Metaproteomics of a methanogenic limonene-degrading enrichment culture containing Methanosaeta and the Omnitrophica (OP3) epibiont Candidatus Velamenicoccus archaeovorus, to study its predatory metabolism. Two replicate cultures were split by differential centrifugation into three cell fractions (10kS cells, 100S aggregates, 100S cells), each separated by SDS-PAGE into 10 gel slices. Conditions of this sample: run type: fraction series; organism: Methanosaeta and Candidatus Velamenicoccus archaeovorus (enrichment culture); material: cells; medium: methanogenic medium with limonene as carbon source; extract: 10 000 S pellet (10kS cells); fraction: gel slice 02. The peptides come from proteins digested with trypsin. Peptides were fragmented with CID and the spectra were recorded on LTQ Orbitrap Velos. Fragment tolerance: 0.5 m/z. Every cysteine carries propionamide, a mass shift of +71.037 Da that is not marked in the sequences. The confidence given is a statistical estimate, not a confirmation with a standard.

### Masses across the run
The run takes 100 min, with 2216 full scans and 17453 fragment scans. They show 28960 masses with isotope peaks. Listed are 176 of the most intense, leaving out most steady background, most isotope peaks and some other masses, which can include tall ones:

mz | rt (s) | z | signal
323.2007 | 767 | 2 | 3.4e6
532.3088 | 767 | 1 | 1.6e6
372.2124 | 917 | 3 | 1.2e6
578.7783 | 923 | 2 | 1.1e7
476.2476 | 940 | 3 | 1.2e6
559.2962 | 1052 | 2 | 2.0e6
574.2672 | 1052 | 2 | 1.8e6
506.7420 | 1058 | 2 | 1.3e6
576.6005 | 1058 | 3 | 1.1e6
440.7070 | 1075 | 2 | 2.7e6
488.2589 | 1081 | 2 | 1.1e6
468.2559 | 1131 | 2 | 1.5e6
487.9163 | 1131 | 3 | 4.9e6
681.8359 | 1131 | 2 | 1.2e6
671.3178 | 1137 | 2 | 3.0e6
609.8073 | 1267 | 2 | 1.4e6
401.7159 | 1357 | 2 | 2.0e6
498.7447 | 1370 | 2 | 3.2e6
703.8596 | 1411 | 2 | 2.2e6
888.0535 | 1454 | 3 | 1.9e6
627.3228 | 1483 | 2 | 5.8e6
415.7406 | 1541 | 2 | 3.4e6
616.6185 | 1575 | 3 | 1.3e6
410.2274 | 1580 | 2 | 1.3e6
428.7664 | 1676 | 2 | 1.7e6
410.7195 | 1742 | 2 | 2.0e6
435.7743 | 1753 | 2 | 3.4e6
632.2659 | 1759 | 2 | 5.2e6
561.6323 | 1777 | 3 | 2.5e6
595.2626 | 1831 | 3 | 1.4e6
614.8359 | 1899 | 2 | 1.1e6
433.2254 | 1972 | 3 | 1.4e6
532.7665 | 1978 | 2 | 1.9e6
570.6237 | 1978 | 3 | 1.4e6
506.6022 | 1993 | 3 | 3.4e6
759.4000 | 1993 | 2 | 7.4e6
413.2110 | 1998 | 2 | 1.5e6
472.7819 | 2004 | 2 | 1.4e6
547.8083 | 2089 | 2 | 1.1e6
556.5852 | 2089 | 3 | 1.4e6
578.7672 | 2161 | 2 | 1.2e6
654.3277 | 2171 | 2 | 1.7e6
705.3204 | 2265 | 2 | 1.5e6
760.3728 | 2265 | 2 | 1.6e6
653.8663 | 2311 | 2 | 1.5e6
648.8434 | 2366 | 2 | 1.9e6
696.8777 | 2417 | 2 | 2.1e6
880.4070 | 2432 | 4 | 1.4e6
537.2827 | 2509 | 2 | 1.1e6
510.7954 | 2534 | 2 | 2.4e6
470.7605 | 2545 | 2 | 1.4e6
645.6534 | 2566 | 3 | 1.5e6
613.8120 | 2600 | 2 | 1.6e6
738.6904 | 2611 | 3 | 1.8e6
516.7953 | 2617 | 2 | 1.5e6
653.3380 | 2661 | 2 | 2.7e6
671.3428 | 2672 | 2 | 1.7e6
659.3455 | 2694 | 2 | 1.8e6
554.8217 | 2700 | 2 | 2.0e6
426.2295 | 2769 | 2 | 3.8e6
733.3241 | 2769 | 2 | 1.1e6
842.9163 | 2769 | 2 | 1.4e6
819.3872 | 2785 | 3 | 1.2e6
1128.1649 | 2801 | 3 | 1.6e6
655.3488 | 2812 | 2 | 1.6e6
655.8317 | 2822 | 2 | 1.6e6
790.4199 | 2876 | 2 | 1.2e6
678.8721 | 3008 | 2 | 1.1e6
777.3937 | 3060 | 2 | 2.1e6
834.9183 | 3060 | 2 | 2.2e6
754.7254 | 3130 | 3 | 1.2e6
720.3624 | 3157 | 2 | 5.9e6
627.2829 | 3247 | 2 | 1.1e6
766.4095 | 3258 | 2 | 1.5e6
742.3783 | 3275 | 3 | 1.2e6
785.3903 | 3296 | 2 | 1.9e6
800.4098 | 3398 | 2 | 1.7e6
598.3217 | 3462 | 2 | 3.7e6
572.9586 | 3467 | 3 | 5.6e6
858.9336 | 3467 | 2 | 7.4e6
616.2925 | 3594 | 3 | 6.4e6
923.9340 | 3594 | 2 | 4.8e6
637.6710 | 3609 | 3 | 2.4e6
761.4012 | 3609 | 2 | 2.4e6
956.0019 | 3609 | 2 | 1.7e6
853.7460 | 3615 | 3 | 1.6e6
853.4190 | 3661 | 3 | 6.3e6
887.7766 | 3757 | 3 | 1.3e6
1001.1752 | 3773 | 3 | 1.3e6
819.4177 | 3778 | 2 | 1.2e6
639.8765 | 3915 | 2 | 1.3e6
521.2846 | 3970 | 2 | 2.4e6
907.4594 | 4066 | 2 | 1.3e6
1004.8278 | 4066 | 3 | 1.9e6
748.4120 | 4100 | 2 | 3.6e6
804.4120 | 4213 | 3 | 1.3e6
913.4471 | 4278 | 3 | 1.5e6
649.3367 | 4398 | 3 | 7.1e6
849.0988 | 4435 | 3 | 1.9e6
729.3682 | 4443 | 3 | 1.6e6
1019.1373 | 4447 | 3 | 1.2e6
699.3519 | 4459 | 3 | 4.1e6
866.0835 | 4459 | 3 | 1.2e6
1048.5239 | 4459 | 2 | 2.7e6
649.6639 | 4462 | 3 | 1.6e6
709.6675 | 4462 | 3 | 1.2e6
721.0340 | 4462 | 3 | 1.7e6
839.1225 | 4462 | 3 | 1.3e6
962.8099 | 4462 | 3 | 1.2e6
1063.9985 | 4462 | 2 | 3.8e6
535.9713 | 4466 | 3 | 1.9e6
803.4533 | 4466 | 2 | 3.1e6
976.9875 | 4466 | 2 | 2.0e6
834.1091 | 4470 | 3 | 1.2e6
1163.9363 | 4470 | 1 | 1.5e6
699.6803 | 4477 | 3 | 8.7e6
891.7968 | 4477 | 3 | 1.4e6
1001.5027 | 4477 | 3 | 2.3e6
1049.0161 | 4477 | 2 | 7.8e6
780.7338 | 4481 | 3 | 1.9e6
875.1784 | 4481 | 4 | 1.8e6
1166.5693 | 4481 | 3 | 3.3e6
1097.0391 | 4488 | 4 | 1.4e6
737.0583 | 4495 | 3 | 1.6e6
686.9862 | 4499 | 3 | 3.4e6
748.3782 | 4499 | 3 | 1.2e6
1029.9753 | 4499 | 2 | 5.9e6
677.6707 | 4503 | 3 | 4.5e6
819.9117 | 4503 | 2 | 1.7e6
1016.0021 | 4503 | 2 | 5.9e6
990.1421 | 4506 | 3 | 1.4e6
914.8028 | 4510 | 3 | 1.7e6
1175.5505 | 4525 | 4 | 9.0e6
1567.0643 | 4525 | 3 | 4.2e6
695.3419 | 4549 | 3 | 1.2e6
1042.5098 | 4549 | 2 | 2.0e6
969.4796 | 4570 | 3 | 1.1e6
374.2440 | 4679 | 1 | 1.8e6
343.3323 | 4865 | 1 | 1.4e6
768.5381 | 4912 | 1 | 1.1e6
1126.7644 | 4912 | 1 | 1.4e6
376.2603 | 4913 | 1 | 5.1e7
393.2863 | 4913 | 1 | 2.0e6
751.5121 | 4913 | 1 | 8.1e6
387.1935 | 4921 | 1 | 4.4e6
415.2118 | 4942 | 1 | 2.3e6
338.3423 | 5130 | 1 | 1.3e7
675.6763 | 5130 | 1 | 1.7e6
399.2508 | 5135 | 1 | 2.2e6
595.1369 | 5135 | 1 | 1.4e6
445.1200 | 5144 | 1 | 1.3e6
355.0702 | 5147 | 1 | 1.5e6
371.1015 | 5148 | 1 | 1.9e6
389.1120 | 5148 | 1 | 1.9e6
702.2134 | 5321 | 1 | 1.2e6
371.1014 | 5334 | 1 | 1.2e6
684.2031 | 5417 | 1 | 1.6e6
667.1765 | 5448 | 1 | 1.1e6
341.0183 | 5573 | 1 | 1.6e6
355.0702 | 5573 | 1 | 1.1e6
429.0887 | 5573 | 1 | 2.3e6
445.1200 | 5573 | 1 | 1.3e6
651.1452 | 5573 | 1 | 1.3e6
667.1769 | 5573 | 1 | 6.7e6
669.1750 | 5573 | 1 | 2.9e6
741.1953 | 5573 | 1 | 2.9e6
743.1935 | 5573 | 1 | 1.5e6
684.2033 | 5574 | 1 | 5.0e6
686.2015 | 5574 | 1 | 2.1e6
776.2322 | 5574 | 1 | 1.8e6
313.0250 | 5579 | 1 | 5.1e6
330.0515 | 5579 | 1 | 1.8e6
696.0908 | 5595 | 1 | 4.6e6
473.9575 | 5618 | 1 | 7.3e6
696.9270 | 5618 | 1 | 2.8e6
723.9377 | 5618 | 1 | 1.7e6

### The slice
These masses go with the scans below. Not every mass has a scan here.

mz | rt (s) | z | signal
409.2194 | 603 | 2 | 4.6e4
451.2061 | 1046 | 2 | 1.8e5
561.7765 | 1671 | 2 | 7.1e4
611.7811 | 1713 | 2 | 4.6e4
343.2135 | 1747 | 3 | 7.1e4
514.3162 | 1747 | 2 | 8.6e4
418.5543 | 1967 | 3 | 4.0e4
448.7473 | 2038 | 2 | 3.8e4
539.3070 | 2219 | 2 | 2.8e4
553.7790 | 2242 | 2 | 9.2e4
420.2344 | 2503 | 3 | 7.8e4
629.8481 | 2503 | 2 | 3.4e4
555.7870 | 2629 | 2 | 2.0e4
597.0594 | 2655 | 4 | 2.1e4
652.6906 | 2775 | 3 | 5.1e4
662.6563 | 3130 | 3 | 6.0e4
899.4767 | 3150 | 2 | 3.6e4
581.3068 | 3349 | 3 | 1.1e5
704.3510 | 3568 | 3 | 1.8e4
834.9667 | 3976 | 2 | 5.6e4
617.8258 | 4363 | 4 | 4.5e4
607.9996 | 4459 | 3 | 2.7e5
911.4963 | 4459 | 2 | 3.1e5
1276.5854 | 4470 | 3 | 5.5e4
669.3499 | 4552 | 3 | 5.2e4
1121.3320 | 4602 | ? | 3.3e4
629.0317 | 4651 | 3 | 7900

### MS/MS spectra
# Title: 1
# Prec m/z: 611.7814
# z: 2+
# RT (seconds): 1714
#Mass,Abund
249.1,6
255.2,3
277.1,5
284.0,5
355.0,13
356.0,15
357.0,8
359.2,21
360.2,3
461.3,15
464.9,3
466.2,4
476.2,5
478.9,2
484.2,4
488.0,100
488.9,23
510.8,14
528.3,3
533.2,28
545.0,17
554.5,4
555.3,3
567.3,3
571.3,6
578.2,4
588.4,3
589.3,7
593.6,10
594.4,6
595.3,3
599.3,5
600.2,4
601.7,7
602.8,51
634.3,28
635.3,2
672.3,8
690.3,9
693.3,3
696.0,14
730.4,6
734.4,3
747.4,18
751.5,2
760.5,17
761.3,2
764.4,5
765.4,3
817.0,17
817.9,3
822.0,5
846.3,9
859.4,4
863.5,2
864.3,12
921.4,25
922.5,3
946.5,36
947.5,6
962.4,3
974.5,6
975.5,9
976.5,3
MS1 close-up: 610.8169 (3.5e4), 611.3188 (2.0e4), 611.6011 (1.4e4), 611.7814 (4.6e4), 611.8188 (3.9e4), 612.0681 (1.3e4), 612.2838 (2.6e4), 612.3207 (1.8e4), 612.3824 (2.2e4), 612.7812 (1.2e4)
Ion assignments: y_3 = 359.2, y_4 = 533.2, y_5 = 634.3, y_6 = 747.4, y_7 = 921.4, y_7(2+) = 461.3, y_8(2+) = 510.8, b_4 = 476.2, b_5 = 589.3, b_6 = 690.3, b_7 = 864.3, y_6-NH3 = 730.4, b_3-H2O = 284.0, b_5-H2O = 571.3, b_6-H2O = 672.3, b_7-H2O = 846.3, p-H2O(2+) = 602.8, y_3 M+1 = 360.2, y_5 M+1 = 635.3, y_7 M+1 = 922.5
Assignment: DSVCLTCPSR
How sure: 99%
Alternatives: none found

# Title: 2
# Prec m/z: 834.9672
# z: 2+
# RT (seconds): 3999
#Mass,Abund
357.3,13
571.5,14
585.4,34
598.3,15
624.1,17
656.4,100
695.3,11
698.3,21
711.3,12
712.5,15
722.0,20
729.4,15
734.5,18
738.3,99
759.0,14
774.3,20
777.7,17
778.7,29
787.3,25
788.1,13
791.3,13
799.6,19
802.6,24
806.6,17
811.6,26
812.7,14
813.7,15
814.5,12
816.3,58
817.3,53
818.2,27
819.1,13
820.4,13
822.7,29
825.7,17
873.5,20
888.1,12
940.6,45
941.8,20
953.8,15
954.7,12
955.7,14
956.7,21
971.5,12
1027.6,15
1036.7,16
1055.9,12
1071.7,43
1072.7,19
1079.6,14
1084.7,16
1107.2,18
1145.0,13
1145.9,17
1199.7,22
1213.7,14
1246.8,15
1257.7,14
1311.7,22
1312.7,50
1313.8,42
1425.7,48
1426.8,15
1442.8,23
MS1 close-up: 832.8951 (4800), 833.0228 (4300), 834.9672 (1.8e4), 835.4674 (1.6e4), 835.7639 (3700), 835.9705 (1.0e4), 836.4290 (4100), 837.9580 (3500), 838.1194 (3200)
Ion assignments: nothing assigned
Assignment: no reliable match

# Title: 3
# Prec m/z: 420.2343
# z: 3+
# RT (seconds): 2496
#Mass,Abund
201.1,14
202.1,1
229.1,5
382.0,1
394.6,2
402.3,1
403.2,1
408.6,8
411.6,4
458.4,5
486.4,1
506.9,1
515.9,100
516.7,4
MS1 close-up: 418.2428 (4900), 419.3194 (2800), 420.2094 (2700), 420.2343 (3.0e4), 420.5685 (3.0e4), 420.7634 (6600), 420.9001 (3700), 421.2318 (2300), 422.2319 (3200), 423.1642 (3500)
Ion assignments: y_8(2+) = 458.4, y_9(2+) = 515.9, a_2 = 201.1
Assignment: DIDAIDKEIVK
How sure: 90%
Alternatives: none found

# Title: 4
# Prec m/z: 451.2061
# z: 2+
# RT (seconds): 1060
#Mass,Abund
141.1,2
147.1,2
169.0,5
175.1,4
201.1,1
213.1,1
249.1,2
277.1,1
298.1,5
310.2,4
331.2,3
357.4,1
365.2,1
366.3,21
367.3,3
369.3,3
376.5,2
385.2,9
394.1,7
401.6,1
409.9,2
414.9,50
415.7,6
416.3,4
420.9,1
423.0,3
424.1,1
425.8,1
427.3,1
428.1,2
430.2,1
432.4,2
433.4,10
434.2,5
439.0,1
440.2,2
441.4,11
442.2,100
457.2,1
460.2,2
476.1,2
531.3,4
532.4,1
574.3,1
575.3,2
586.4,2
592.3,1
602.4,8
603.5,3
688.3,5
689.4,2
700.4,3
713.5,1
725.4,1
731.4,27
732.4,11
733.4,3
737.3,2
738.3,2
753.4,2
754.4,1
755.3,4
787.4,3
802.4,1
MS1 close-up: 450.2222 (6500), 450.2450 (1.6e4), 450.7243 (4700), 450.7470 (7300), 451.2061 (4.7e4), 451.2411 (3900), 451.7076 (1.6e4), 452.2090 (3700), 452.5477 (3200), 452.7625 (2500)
Ion assignments: y_1 = 147.1, y_2 = 310.2, y_4 = 586.4, y_5 = 700.4, y_6 = 787.4, y_7(2+) = 423.0, b_7 = 755.3, y_6-H2O(2+) = 385.2, b_4-H2O = 298.1, p-H2O(2+) = 442.2
Assignment: GGSNEFYK
How sure: 99%
Alternatives: none found

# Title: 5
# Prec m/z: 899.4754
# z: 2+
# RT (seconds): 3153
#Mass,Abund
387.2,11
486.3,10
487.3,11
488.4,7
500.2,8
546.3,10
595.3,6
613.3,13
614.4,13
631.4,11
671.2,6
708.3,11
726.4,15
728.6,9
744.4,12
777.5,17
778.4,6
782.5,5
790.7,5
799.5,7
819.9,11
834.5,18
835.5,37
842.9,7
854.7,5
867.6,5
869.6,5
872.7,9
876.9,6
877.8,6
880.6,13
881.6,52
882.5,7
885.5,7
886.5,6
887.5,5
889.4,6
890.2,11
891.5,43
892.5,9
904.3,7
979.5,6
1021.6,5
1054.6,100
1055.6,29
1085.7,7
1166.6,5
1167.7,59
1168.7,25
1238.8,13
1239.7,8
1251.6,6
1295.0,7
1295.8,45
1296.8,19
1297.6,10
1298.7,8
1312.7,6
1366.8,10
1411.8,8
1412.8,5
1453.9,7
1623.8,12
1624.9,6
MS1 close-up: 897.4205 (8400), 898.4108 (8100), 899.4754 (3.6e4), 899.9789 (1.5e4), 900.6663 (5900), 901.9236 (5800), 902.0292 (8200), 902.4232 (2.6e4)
Ion assignments: y_3 = 387.2, y_4 = 486.3, y_5 = 614.4, y_6 = 777.5, y_7 = 891.5, y_8 = 1054.6, y_9 = 1167.7, y_10 = 1238.8, y_11 = 1295.8, y_12 = 1366.8, y_13 = 1453.9, y_15(2+) = 799.5, y_16(2+) = 842.9, b_8 = 631.4, b_9 = 744.4, b_11 = 1021.6, b_13 = 1312.7, b_14 = 1411.8, b_16 = 1623.8, b_8-H2O = 613.3, b_9-H2O = 726.4, b_10-H2O = 889.4, b_12-H2O = 1166.6, y_6 M+1 = 778.4, y_7 M+1 = 892.5, y_8 M+1 = 1055.6, y_9 M+1 = 1168.7, y_10 M+1 = 1239.7, y_11 M+1 = 1296.8, b_14 M+1 = 1412.8, b_16 M+1 = 1624.9
Assignment: ISGSSAGALYNYQVLVR
How sure: 99%
Alternatives: none found

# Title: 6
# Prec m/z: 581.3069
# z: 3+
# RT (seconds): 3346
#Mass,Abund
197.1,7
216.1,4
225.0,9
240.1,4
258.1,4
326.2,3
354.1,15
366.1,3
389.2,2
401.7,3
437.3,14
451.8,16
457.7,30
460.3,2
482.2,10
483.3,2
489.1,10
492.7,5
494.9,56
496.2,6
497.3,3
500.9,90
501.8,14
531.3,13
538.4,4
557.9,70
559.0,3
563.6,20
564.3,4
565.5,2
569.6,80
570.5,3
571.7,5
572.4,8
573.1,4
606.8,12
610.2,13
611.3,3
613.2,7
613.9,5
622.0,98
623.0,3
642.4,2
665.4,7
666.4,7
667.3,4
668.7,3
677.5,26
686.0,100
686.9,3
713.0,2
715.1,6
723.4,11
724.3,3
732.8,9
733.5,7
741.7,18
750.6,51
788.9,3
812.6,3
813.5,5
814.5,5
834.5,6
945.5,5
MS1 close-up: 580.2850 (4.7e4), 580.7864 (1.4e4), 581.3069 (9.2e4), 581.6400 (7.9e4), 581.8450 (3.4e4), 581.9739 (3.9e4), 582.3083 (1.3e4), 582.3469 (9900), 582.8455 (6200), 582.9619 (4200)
Ion assignments: y_8(2+) = 437.3, y_10(2+) = 557.9, y_11(2+) = 622.0, y_12(2+) = 686.0, y_12(3+) = 457.7, y_13(2+) = 750.6, y_13(3+) = 500.9, y_5-H2O = 642.4, b_2-H2O = 225.0, b_3-H2O = 354.1, b_4-H2O = 482.2, b_5-H2O = 610.2, b_6-H2O = 723.4, y_13-H2O(2+) or b_6 = 741.7, b_4-H2O M+1 = 483.3
Assignment: ELEQQIQAAADELRK
How sure: 99%
Alternatives: none found

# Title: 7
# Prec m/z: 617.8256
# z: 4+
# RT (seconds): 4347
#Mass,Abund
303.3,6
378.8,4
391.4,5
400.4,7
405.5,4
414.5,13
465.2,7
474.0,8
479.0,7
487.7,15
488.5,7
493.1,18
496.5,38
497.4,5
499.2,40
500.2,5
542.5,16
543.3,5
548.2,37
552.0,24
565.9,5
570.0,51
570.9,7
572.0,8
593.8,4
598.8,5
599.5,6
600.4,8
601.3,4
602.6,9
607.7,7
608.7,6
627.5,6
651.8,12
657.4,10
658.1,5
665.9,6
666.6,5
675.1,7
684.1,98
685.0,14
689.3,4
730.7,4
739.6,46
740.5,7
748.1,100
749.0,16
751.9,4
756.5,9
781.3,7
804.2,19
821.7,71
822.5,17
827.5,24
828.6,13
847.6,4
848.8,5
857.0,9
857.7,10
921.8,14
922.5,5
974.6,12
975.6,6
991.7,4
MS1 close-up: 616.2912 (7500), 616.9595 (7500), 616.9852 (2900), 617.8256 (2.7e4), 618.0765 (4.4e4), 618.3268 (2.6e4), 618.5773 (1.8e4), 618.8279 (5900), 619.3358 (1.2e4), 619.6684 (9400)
Ion assignments: y_2 = 303.3, y_6 = 781.3, y_8(2+) = 496.5, y_9(2+) = 570.0, y_11(2+) = 684.1, y_12(2+) = 748.1, y_13(2+) = 821.7, y_13(3+) = 548.2, y_14(2+) = 857.0, y_15(2+) = 921.8, b_6 = 627.5, b_7 = 756.5, b_8 = 827.5, b_8(2+) = 414.5, b_9 = 974.6, b_9(2+) = 487.7, b_10(2+) = 552.0, b_12(2+) = 665.9, b_13(2+) = 739.6, b_5 or y_12(3+) = 499.2, b_8 M+1 = 828.6, b_9 M+1 = 975.6
Assignment: KSLGLQEAFQEVFPIESFDKR
How sure: 99%
Alternatives: none found

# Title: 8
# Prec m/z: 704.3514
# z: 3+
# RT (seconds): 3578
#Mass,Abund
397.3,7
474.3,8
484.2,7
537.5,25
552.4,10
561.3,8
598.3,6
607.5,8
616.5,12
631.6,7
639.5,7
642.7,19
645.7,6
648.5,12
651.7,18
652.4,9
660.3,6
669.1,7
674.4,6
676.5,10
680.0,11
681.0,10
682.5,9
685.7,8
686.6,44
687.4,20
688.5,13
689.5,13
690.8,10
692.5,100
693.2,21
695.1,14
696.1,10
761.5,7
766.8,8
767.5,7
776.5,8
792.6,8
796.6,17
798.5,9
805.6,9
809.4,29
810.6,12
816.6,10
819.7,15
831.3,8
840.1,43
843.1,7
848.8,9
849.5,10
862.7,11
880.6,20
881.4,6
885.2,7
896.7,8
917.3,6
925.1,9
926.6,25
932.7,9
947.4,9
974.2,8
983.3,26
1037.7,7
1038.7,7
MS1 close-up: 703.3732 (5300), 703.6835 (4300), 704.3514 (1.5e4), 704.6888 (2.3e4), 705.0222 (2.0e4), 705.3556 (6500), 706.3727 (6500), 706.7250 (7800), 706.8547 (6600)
Ion assignments: y_4 = 474.3, y_7 = 809.4, y_8 = 880.6, y_12(2+) = 648.5, y_15(2+) = 805.6, b_8 = 816.6, b_11(2+) = 552.4, b_12(2+) = 616.5, b_16(2+) = 819.7, b_18(2+) = 926.6, y_16-H2O(2+) = 840.1, b_4-H2O = 397.3, b_8-H2O = 798.5, b_12-H2O(2+) = 607.5, b_16-H2O(2+) = 810.6, b_19-H2O(2+) = 974.2, y_8 M+1 = 881.4
Assignment: EATLSSQVEGTQATFSDVLK
How sure: 90%
Alternatives: none found

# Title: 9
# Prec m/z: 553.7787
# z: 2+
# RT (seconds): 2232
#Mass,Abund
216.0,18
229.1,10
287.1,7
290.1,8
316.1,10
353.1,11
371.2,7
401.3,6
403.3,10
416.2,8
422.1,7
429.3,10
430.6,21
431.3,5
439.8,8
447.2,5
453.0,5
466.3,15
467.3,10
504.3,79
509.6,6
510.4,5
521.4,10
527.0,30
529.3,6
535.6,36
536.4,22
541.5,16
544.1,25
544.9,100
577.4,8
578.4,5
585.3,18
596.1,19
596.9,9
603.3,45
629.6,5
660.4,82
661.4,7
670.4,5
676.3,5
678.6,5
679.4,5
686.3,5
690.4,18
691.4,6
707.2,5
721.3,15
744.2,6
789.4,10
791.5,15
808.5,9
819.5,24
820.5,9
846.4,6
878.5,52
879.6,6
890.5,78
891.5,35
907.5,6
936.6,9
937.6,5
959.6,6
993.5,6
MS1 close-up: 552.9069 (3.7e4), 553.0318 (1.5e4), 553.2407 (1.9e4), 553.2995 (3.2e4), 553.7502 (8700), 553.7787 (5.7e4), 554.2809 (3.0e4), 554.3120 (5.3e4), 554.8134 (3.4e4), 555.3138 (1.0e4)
Ion assignments: y_2 = 290.1, y_3 = 403.3, y_4 = 504.3, y_5 = 603.3, y_6 = 660.4, y_7 = 791.5, y_8 = 878.5, y_8(2+) = 439.8, y_9 = 993.5, b_2 = 229.1, b_3 = 316.1, b_4 = 447.2, b_4-H2O = 429.3, b_6-H2O = 585.3, b_7-H2O = 686.3, a_7 = 676.3, p-H2O(2+) = 544.9, y_6 M+1 = 661.4, y_8 M+1 = 879.6
Assignment: LDSMGVTIDR
How sure: 99%
Alternatives: none found

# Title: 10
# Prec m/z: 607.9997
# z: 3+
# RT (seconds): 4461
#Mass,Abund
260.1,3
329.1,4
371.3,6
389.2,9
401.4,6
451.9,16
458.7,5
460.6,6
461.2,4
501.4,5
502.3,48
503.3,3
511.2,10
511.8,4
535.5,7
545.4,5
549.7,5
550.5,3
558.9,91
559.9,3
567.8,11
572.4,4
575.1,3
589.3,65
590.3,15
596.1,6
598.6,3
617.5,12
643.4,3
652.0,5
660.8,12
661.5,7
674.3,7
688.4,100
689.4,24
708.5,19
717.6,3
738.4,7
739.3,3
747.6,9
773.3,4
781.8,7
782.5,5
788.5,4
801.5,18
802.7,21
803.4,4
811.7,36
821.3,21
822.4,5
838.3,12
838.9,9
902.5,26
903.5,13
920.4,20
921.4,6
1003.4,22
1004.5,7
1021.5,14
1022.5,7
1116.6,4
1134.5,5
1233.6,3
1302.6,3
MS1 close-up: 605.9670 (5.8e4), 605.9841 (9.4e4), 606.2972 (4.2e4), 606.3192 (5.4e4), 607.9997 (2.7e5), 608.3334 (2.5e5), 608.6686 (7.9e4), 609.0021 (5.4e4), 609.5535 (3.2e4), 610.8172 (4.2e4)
Ion assignments: y_2 = 260.1, y_3 = 389.2, y_4 = 502.3, y_5 = 589.3, y_6 = 688.4, y_7 = 801.5, y_8 = 902.5, y_9(2+) = 501.4, y_13(2+) = 747.6, y_14(2+) = 811.7, b_3 = 329.1, b_5 = 545.4, b_6 = 674.3, b_7 = 821.3, b_8 = 920.4, b_8(2+) = 460.6, b_9 = 1021.5, b_9(2+) = 511.2, b_10 = 1134.5, b_10(2+) = 567.8, b_11 = 1233.6, b_11(2+) = 617.5, b_12(2+) = 660.8, b_14(2+) = 781.8, b_15(2+) = 838.3, y_3-H2O = 371.3, y_13-H2O(2+) = 738.4, y_14-H2O(2+) = 802.7, b_9-H2O = 1003.4, b_10-H2O = 1116.6, b_10-H2O(2+) = 558.9, b_13-H2O(2+) = 708.5, y_8(2+) or b_8-H2O(2+) = 451.9, y_4 M+1 = 503.3, y_5 M+1 = 590.3, y_6 M+1 = 689.4, b_7 M+1 = 822.4, y_8 M+1 = 903.5, b_8 M+1 = 921.4, b_9-H2O M+1 = 1004.5, b_9 M+1 = 1022.5
Assignment: SLQSEEFVTLVSLEIK
How sure: 99%
Alternatives: none found

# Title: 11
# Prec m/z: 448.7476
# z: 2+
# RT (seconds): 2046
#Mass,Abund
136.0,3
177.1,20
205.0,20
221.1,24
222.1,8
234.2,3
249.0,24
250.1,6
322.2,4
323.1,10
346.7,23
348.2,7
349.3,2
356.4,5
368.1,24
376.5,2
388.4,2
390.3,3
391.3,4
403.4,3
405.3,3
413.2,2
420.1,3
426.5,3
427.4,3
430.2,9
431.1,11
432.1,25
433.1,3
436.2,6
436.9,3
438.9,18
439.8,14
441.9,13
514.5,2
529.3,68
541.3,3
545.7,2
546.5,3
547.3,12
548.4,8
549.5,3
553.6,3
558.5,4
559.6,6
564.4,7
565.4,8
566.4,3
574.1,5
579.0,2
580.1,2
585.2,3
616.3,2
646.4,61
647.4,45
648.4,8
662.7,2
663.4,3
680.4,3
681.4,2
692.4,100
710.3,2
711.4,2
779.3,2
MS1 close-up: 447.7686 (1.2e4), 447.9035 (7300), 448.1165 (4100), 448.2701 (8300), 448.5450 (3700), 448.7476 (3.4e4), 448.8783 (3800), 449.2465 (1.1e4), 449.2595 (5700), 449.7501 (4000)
Ion assignments: y_2 = 234.2, y_4 = 432.1, y_5 = 529.3, y_6 = 692.4, y_6(2+) = 346.7, b_2 = 205.0, b_3 = 368.1, b_5 = 564.4, b_6 = 663.4, a_2 = 177.1, imm. Y = 136.0, y_4 M+1 = 433.1
Assignment: GFYPVVSK
How sure: 99%
Alternatives: none found

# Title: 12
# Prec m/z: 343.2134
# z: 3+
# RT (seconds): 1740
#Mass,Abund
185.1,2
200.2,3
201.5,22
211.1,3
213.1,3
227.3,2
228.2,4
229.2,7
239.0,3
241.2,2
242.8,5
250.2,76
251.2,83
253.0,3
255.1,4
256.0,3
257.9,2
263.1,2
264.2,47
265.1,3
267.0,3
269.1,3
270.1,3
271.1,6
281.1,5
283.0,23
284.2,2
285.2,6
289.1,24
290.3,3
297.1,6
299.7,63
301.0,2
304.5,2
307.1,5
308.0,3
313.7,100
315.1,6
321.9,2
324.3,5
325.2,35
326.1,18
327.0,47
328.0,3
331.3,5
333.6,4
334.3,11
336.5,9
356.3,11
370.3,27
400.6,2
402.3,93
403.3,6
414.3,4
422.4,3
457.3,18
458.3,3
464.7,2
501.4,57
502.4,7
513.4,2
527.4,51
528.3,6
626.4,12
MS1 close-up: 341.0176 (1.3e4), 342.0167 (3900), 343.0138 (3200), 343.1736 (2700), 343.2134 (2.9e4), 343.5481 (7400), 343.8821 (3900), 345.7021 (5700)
Ion assignments: y_2 = 289.1, y_3 = 402.3, y_4 = 501.4, y_4(2+) = 251.2, b_4 = 414.3, b_5 = 527.4, b_5(2+) = 264.2, b_6 = 626.4, b_6(2+) = 313.7, b_7(2+) = 370.3, y_3 M+1 = 403.3, y_4 M+1 = 502.4, b_5 M+1 = 528.3
Assignment: GKDLIVLNR
How sure: 98%
Alternatives: none found

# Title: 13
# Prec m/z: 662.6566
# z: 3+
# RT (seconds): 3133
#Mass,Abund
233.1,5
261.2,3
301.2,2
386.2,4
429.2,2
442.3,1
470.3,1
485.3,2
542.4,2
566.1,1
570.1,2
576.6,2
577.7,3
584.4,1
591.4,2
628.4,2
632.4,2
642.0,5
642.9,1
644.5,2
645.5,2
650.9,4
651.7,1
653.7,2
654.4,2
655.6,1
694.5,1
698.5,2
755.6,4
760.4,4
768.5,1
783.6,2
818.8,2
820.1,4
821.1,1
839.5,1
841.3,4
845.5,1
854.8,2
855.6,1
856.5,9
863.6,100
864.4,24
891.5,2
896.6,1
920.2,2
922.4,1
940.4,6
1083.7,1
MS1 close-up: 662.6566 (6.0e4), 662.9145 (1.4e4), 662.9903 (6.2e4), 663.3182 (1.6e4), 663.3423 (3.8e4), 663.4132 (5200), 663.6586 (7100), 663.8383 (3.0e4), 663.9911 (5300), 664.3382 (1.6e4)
Ion assignments: y_11(2+) = 698.5, y_14(2+) = 863.6, y_15(2+) = 920.2, b_2 = 261.2, a_2 = 233.1
Assignment: FISENLTSYINEDERR
How sure: 90%
Alternatives: none found

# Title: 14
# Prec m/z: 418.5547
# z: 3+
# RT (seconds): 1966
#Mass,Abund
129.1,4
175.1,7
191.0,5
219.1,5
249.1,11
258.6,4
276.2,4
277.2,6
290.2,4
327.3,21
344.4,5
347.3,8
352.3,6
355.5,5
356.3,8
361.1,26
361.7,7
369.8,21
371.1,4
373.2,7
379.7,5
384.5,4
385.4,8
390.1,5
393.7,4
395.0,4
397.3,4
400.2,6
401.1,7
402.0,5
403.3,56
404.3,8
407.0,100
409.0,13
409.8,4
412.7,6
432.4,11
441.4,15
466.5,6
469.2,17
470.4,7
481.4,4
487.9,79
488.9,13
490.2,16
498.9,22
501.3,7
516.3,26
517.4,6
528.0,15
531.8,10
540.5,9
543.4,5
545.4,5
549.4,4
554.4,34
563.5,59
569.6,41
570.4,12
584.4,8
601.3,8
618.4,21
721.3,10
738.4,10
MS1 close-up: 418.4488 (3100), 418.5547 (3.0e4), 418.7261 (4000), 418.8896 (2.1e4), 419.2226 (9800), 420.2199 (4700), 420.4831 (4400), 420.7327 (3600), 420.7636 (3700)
Ion assignments: y_1 = 175.1, y_2 = 290.2, y_3 = 403.3, y_4 = 516.3, y_5(2+) = 327.3, y_7(2+) = 441.4, y_8(2+) = 498.9, y_9(2+) = 563.5, b_3 = 373.2, b_5 = 601.3, b_6 = 738.4, b_6(2+) = 369.8, b_9(2+) = 540.5, y_7-H2O(2+) = 432.4, y_9-H2O(2+) = 554.4, b_4-NH3 = 469.2, y_3 M+1 = 404.3, y_4 M+1 = 517.4
Assignment: KEDIDHILDR
How sure: 99%
Alternatives: none found

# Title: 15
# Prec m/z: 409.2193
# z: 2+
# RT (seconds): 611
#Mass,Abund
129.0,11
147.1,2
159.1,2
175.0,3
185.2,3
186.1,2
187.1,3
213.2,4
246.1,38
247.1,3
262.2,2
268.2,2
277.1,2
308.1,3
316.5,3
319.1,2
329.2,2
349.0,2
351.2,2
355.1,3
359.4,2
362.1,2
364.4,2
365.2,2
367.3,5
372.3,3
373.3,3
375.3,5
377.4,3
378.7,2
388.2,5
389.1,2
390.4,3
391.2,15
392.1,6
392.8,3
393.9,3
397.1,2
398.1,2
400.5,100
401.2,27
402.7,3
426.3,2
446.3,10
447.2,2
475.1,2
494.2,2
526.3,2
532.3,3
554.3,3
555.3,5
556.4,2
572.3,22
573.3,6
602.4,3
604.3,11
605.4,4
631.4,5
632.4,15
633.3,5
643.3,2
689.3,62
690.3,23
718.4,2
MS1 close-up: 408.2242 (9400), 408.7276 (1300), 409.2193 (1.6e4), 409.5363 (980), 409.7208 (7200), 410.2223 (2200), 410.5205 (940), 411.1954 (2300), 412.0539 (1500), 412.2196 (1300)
Ion assignments: y_2 = 246.1, y_3 = 375.3, y_4 = 446.3, y_5 = 632.4, y_6 = 689.3, b_3 = 372.3, b_5 = 572.3, b_6 = 643.3, b_3-NH3 = 355.1, b_5-H2O = 554.3, b_5-NH3 = 555.3, p-H2O(2+) = 400.5, p-NH3(2+) = 401.2, y_4 M+1 = 447.2, b_5-NH3 M+1 = 556.4, b_5 M+1 = 573.3, y_5 M+1 = 633.3, y_6 M+1 = 690.3
Assignment: KGWAEAR
How sure: 99%
Alternatives: none found

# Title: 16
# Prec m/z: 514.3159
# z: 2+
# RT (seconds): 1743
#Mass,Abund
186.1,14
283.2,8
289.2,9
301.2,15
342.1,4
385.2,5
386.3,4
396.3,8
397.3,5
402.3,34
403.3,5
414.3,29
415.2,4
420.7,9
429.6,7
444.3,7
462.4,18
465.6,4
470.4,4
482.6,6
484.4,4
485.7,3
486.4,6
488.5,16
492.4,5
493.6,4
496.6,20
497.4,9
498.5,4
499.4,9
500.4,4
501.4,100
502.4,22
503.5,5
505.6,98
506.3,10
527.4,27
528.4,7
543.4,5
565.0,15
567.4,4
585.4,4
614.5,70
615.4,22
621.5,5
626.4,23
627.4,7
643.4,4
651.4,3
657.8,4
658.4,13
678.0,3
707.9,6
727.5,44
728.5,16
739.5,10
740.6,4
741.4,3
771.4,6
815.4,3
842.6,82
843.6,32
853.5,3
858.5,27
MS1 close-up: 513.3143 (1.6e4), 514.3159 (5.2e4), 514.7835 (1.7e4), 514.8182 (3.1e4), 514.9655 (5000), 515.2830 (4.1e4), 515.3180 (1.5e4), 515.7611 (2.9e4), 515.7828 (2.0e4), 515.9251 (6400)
The same neutral mass as scan 12, in a different charge state and at about the same time. Shared peaks include that scan's b_4, b_5, b_6, y_2, y_3 and y_4.
Ion assignments: y_2 = 289.2, y_3 = 402.3, y_4 = 501.4, y_5 = 614.5, y_6 = 727.5, y_7 = 842.6, b_2 = 186.1, b_3 = 301.2, b_4 = 414.3, b_5 = 527.4, b_6 = 626.4, b_7 = 739.5, b_8 = 853.5, y_3-NH3 = 385.2, y_4-NH3 = 484.4, b_3-H2O = 283.2, b_4-H2O = 396.3, a_5 = 499.4, p-H2O(2+) = 505.6, y_3 M+1 = 403.3, b_4 M+1 = 415.2, y_4 M+1 = 502.4, b_5 M+1 = 528.4, y_5 M+1 = 615.4, b_6 M+1 = 627.4, y_6 M+1 = 728.5, b_7 M+1 = 740.6, y_7 M+1 = 843.6
Assignment: GKDLIVLNR
How sure: 99%
Alternatives: none found

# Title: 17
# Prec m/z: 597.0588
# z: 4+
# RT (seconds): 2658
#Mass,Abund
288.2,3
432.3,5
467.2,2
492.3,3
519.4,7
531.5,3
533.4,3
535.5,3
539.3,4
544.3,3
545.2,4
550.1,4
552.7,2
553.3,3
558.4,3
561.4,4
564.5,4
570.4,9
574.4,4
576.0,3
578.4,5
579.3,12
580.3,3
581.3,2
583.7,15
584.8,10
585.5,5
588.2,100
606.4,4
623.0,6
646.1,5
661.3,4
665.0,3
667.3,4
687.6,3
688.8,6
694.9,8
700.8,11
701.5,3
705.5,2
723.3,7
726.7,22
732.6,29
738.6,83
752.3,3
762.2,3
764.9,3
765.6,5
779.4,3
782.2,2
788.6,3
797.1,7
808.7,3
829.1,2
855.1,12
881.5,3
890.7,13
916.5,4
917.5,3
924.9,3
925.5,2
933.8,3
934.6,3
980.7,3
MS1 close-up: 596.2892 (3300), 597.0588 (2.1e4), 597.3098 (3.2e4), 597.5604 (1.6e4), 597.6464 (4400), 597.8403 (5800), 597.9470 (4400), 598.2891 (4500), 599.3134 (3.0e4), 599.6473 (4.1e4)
Ion assignments: y_4 = 432.3, y_5 = 519.4, y_6 = 606.4, y_20(3+) = 700.8, y_21(3+) = 738.6, b_16(2+) = 855.1, b_16(3+) = 570.4, b_17(2+) = 890.7, y_20-H2O(3+) = 694.9, b_17-H2O(3+) or y_6-H2O = 588.2
Assignment: TALTGHLVFSTLHTNDASSGVTR
How sure: 99%
Alternatives: none found

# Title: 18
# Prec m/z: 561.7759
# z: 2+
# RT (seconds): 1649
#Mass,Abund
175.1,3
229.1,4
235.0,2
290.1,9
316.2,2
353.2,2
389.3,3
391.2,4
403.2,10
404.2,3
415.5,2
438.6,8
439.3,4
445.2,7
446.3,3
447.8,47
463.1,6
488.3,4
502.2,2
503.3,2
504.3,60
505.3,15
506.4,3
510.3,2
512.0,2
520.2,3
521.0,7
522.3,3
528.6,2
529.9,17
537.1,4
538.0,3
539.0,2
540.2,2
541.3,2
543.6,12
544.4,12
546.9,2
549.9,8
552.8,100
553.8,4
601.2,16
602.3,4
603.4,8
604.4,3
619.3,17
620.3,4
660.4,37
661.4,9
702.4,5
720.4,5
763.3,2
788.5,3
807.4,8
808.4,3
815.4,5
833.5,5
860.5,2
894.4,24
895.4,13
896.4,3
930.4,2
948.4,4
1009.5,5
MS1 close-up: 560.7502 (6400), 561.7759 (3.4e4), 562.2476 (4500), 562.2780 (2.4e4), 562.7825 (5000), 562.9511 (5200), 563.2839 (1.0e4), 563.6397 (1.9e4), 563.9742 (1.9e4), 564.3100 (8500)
Against scan 9, this peptide measures about 15.99 Da heavier. The peaks in common include that scan's b_2, b_3, y_2, y_3, y_4, y_5 and y_6. Shifted by that mass, divided by the ion's charge: scan 9's b_4 to 463.1, y_7 to 807.4, y_8 to 894.4, y_8(2+) to 447.8, y_9 to 1009.5.
Ion assignments: y_1 = 175.1, y_2 = 290.1, y_3 = 403.2, y_4 = 504.3, y_5 = 603.4, y_6 = 660.4, y_7 = 807.4, y_8 = 894.4, y_8(2+) = 447.8, y_9 = 1009.5, b_2 = 229.1, b_3 = 316.2, b_4 = 463.1, b_5 = 520.2, b_6 = 619.3, b_7 = 720.4, b_8 = 833.5, b_9 = 948.4, y_8-H2O(2+) = 438.6, b_4-H2O = 445.2, b_5-H2O = 502.2, b_6-H2O = 601.2, b_7-H2O = 702.4, b_8-H2O = 815.4, b_9-H2O = 930.4, p-H2O(2+) = 552.8, b_6-H2O M+1 = 602.3, y_5 M+1 = 604.4, b_6 M+1 = 620.3, y_6 M+1 = 661.4, y_7 M+1 = 808.4, y_8 M+1 = 895.4
Assignment: LDSM(+15.99)GVTIDR
How sure: 99%
Alternatives: none found

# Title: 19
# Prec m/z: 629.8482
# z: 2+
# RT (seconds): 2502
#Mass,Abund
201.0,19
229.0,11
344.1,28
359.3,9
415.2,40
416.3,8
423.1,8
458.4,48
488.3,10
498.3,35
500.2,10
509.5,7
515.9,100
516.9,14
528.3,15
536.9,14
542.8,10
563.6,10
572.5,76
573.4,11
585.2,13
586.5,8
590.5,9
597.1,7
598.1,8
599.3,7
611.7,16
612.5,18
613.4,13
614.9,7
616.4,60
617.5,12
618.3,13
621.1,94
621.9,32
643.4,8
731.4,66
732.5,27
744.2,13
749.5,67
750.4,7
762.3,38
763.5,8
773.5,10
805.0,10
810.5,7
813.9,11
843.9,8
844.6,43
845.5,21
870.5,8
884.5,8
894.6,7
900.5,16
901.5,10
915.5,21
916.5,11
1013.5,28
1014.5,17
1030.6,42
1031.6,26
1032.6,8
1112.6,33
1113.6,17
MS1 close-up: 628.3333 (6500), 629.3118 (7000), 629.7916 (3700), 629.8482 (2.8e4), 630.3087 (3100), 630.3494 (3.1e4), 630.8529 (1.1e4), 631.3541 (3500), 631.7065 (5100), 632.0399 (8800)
Ion assignments: y_3 = 359.3, y_4 = 488.3, y_5 = 616.4, y_6 = 731.4, y_7 = 844.6, y_8 = 915.5, y_8(2+) = 458.4, y_9 = 1030.6, y_9(2+) = 515.9, y_10(2+) = 572.5, b_2 = 229.0, b_3 = 344.1, b_4 = 415.2, b_5 = 528.3, b_6 = 643.4, b_8 = 900.5, b_9 = 1013.5, b_10 = 1112.6, a_2 = 201.0, p-H2O(2+) = 621.1, b_4 M+1 = 416.3, y_5 M+1 = 617.5, y_6 M+1 = 732.5, y_7 M+1 = 845.5, b_8 M+1 = 901.5, y_8 M+1 = 916.5, b_9 M+1 = 1014.5, y_9 M+1 = 1031.6, b_10 M+1 = 1113.6
Assignment: DIDAIDKEIVK
How sure: 99%
Alternatives: none found

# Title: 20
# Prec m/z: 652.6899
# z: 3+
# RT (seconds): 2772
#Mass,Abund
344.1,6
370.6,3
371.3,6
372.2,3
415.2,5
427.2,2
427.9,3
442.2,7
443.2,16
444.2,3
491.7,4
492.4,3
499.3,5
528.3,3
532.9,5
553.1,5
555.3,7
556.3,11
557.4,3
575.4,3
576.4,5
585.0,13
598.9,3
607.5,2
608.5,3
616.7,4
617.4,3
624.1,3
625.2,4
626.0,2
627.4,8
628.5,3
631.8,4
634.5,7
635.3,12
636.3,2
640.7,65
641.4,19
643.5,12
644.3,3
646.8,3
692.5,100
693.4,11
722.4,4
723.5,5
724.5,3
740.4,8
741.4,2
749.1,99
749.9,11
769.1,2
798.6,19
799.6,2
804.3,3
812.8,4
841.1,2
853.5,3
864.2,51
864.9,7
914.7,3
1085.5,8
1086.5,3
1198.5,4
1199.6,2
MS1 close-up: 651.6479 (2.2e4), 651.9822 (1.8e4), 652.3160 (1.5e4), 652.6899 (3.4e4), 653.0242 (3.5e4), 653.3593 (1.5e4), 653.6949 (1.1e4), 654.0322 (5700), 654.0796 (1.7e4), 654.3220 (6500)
Ion assignments: y_3 = 371.3, y_4 = 499.3, y_5 = 627.4, y_7 = 853.5, y_10(2+) = 585.0, y_12(2+) = 692.5, y_13(2+) = 749.1, y_14(2+) = 798.6, y_15(2+) = 864.2, y_16(2+) = 914.7, b_3-NH3 = 344.1, b_4-NH3 = 443.2, b_5-H2O = 555.3, b_6-NH3 = 643.5, b_10-H2O = 1085.5, y_9(2+) or b_5-NH3 = 556.3, b_4-NH3 M+1 = 444.2, y_5 M+1 = 628.5, b_6-NH3 M+1 = 644.3, b_10-H2O M+1 = 1086.5
Assignment: QTMVISQGEEILQKPVR
How sure: 99%
Alternatives: none found

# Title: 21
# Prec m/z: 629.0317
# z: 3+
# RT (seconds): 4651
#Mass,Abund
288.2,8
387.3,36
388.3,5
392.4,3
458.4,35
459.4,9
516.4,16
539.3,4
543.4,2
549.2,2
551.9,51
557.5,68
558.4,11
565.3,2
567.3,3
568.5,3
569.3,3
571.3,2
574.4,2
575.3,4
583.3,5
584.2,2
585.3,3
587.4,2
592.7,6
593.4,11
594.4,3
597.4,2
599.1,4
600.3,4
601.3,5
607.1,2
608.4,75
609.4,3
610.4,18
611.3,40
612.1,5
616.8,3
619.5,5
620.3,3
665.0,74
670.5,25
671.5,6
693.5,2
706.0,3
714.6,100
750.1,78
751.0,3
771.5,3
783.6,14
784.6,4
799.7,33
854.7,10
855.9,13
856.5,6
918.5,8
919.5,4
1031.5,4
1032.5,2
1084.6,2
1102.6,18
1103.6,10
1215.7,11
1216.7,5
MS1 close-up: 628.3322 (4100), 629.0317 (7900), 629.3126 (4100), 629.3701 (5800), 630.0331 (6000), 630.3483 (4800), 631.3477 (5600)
Ion assignments: y_2 = 288.2, y_3 = 387.3, y_4 = 458.4, y_5 = 557.5, y_6 = 670.5, y_7 = 783.6, y_7(2+) = 392.4, y_8 = 854.7, b_7 = 771.5, b_8 = 918.5, b_9 = 1031.5, b_9(2+) = 516.4, b_10 = 1102.6, b_10(2+) = 551.9, b_11 = 1215.7, b_11(2+) = 608.4, b_12(2+) = 665.0, b_13(2+) = 714.6, b_14(2+) = 750.1, b_15(2+) = 799.7, b_16(2+) = 855.9, b_10-H2O = 1084.6, y_3 M+1 = 388.3, y_4 M+1 = 459.4, y_5 M+1 = 558.4, y_6 M+1 = 671.5, y_7 M+1 = 784.6, b_8 M+1 = 919.5, b_9 M+1 = 1032.5, b_10 M+1 = 1103.6, b_11 M+1 = 1216.7
Assignment: TPEDSLQFLAILVAVLR
How sure: 99%
Alternatives: none found

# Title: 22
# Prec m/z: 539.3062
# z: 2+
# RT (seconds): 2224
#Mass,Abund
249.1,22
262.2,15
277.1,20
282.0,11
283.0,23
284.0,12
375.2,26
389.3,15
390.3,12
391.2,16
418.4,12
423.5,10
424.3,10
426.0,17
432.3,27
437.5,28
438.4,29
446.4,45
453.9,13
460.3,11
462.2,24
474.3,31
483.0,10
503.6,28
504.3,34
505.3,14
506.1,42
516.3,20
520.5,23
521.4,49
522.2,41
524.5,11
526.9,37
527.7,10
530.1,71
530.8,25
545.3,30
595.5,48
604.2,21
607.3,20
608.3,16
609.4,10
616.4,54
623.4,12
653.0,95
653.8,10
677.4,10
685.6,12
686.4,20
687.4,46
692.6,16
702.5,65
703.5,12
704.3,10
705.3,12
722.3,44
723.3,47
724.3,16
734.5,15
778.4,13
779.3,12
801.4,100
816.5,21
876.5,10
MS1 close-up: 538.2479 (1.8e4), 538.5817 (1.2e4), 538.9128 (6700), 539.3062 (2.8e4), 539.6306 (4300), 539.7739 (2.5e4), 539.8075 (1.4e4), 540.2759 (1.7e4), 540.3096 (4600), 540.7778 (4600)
Ion assignments: y_2 = 262.2, y_3 = 375.2, y_4 = 474.3, y_5 = 545.3, y_6 = 616.4, y_7 = 687.4, y_8 = 801.4, y_9(2+) = 483.0, b_2 = 277.1, b_3 = 391.2, b_4 = 462.2, b_8 = 816.5, b_7-NH3 = 686.4, a_2 = 249.1, p-H2O(2+) = 530.1
Assignment: IYNAAAVLSR
How sure: 99%
Alternatives: none found

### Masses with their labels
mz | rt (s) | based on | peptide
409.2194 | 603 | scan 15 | KGWAEAR
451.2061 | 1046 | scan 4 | GGSNEFYK
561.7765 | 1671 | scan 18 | LDSM(+15.99)GVTIDR
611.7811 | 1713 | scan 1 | DSVCLTCPSR
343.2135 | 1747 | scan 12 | GKDLIVLNR
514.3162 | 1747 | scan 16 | GKDLIVLNR
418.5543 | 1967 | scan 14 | KEDIDHILDR
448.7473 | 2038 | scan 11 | GFYPVVSK
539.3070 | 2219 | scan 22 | IYNAAAVLSR
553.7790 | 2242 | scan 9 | LDSMGVTIDR
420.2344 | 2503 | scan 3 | DIDAIDKEIVK
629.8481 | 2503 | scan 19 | DIDAIDKEIVK
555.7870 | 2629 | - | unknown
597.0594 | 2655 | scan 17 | TALTGHLVFSTLHTNDASSGVTR
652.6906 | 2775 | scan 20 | QTMVISQGEEILQKPVR
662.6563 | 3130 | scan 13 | FISENLTSYINEDERR
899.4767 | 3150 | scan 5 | ISGSSAGALYNYQVLVR
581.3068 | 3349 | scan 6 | ELEQQIQAAADELRK
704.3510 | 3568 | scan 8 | EATLSSQVEGTQATFSDVLK
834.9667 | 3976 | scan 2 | unknown
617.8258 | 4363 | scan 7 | KSLGLQEAFQEVFPIESFDKR
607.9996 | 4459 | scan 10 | SLQSEEFVTLVSLEIK
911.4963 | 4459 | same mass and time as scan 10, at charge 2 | SLQSEEFVTLVSLEIK
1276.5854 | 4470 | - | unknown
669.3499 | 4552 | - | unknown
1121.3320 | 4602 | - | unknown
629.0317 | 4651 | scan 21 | TPEDSLQFLAILVAVLR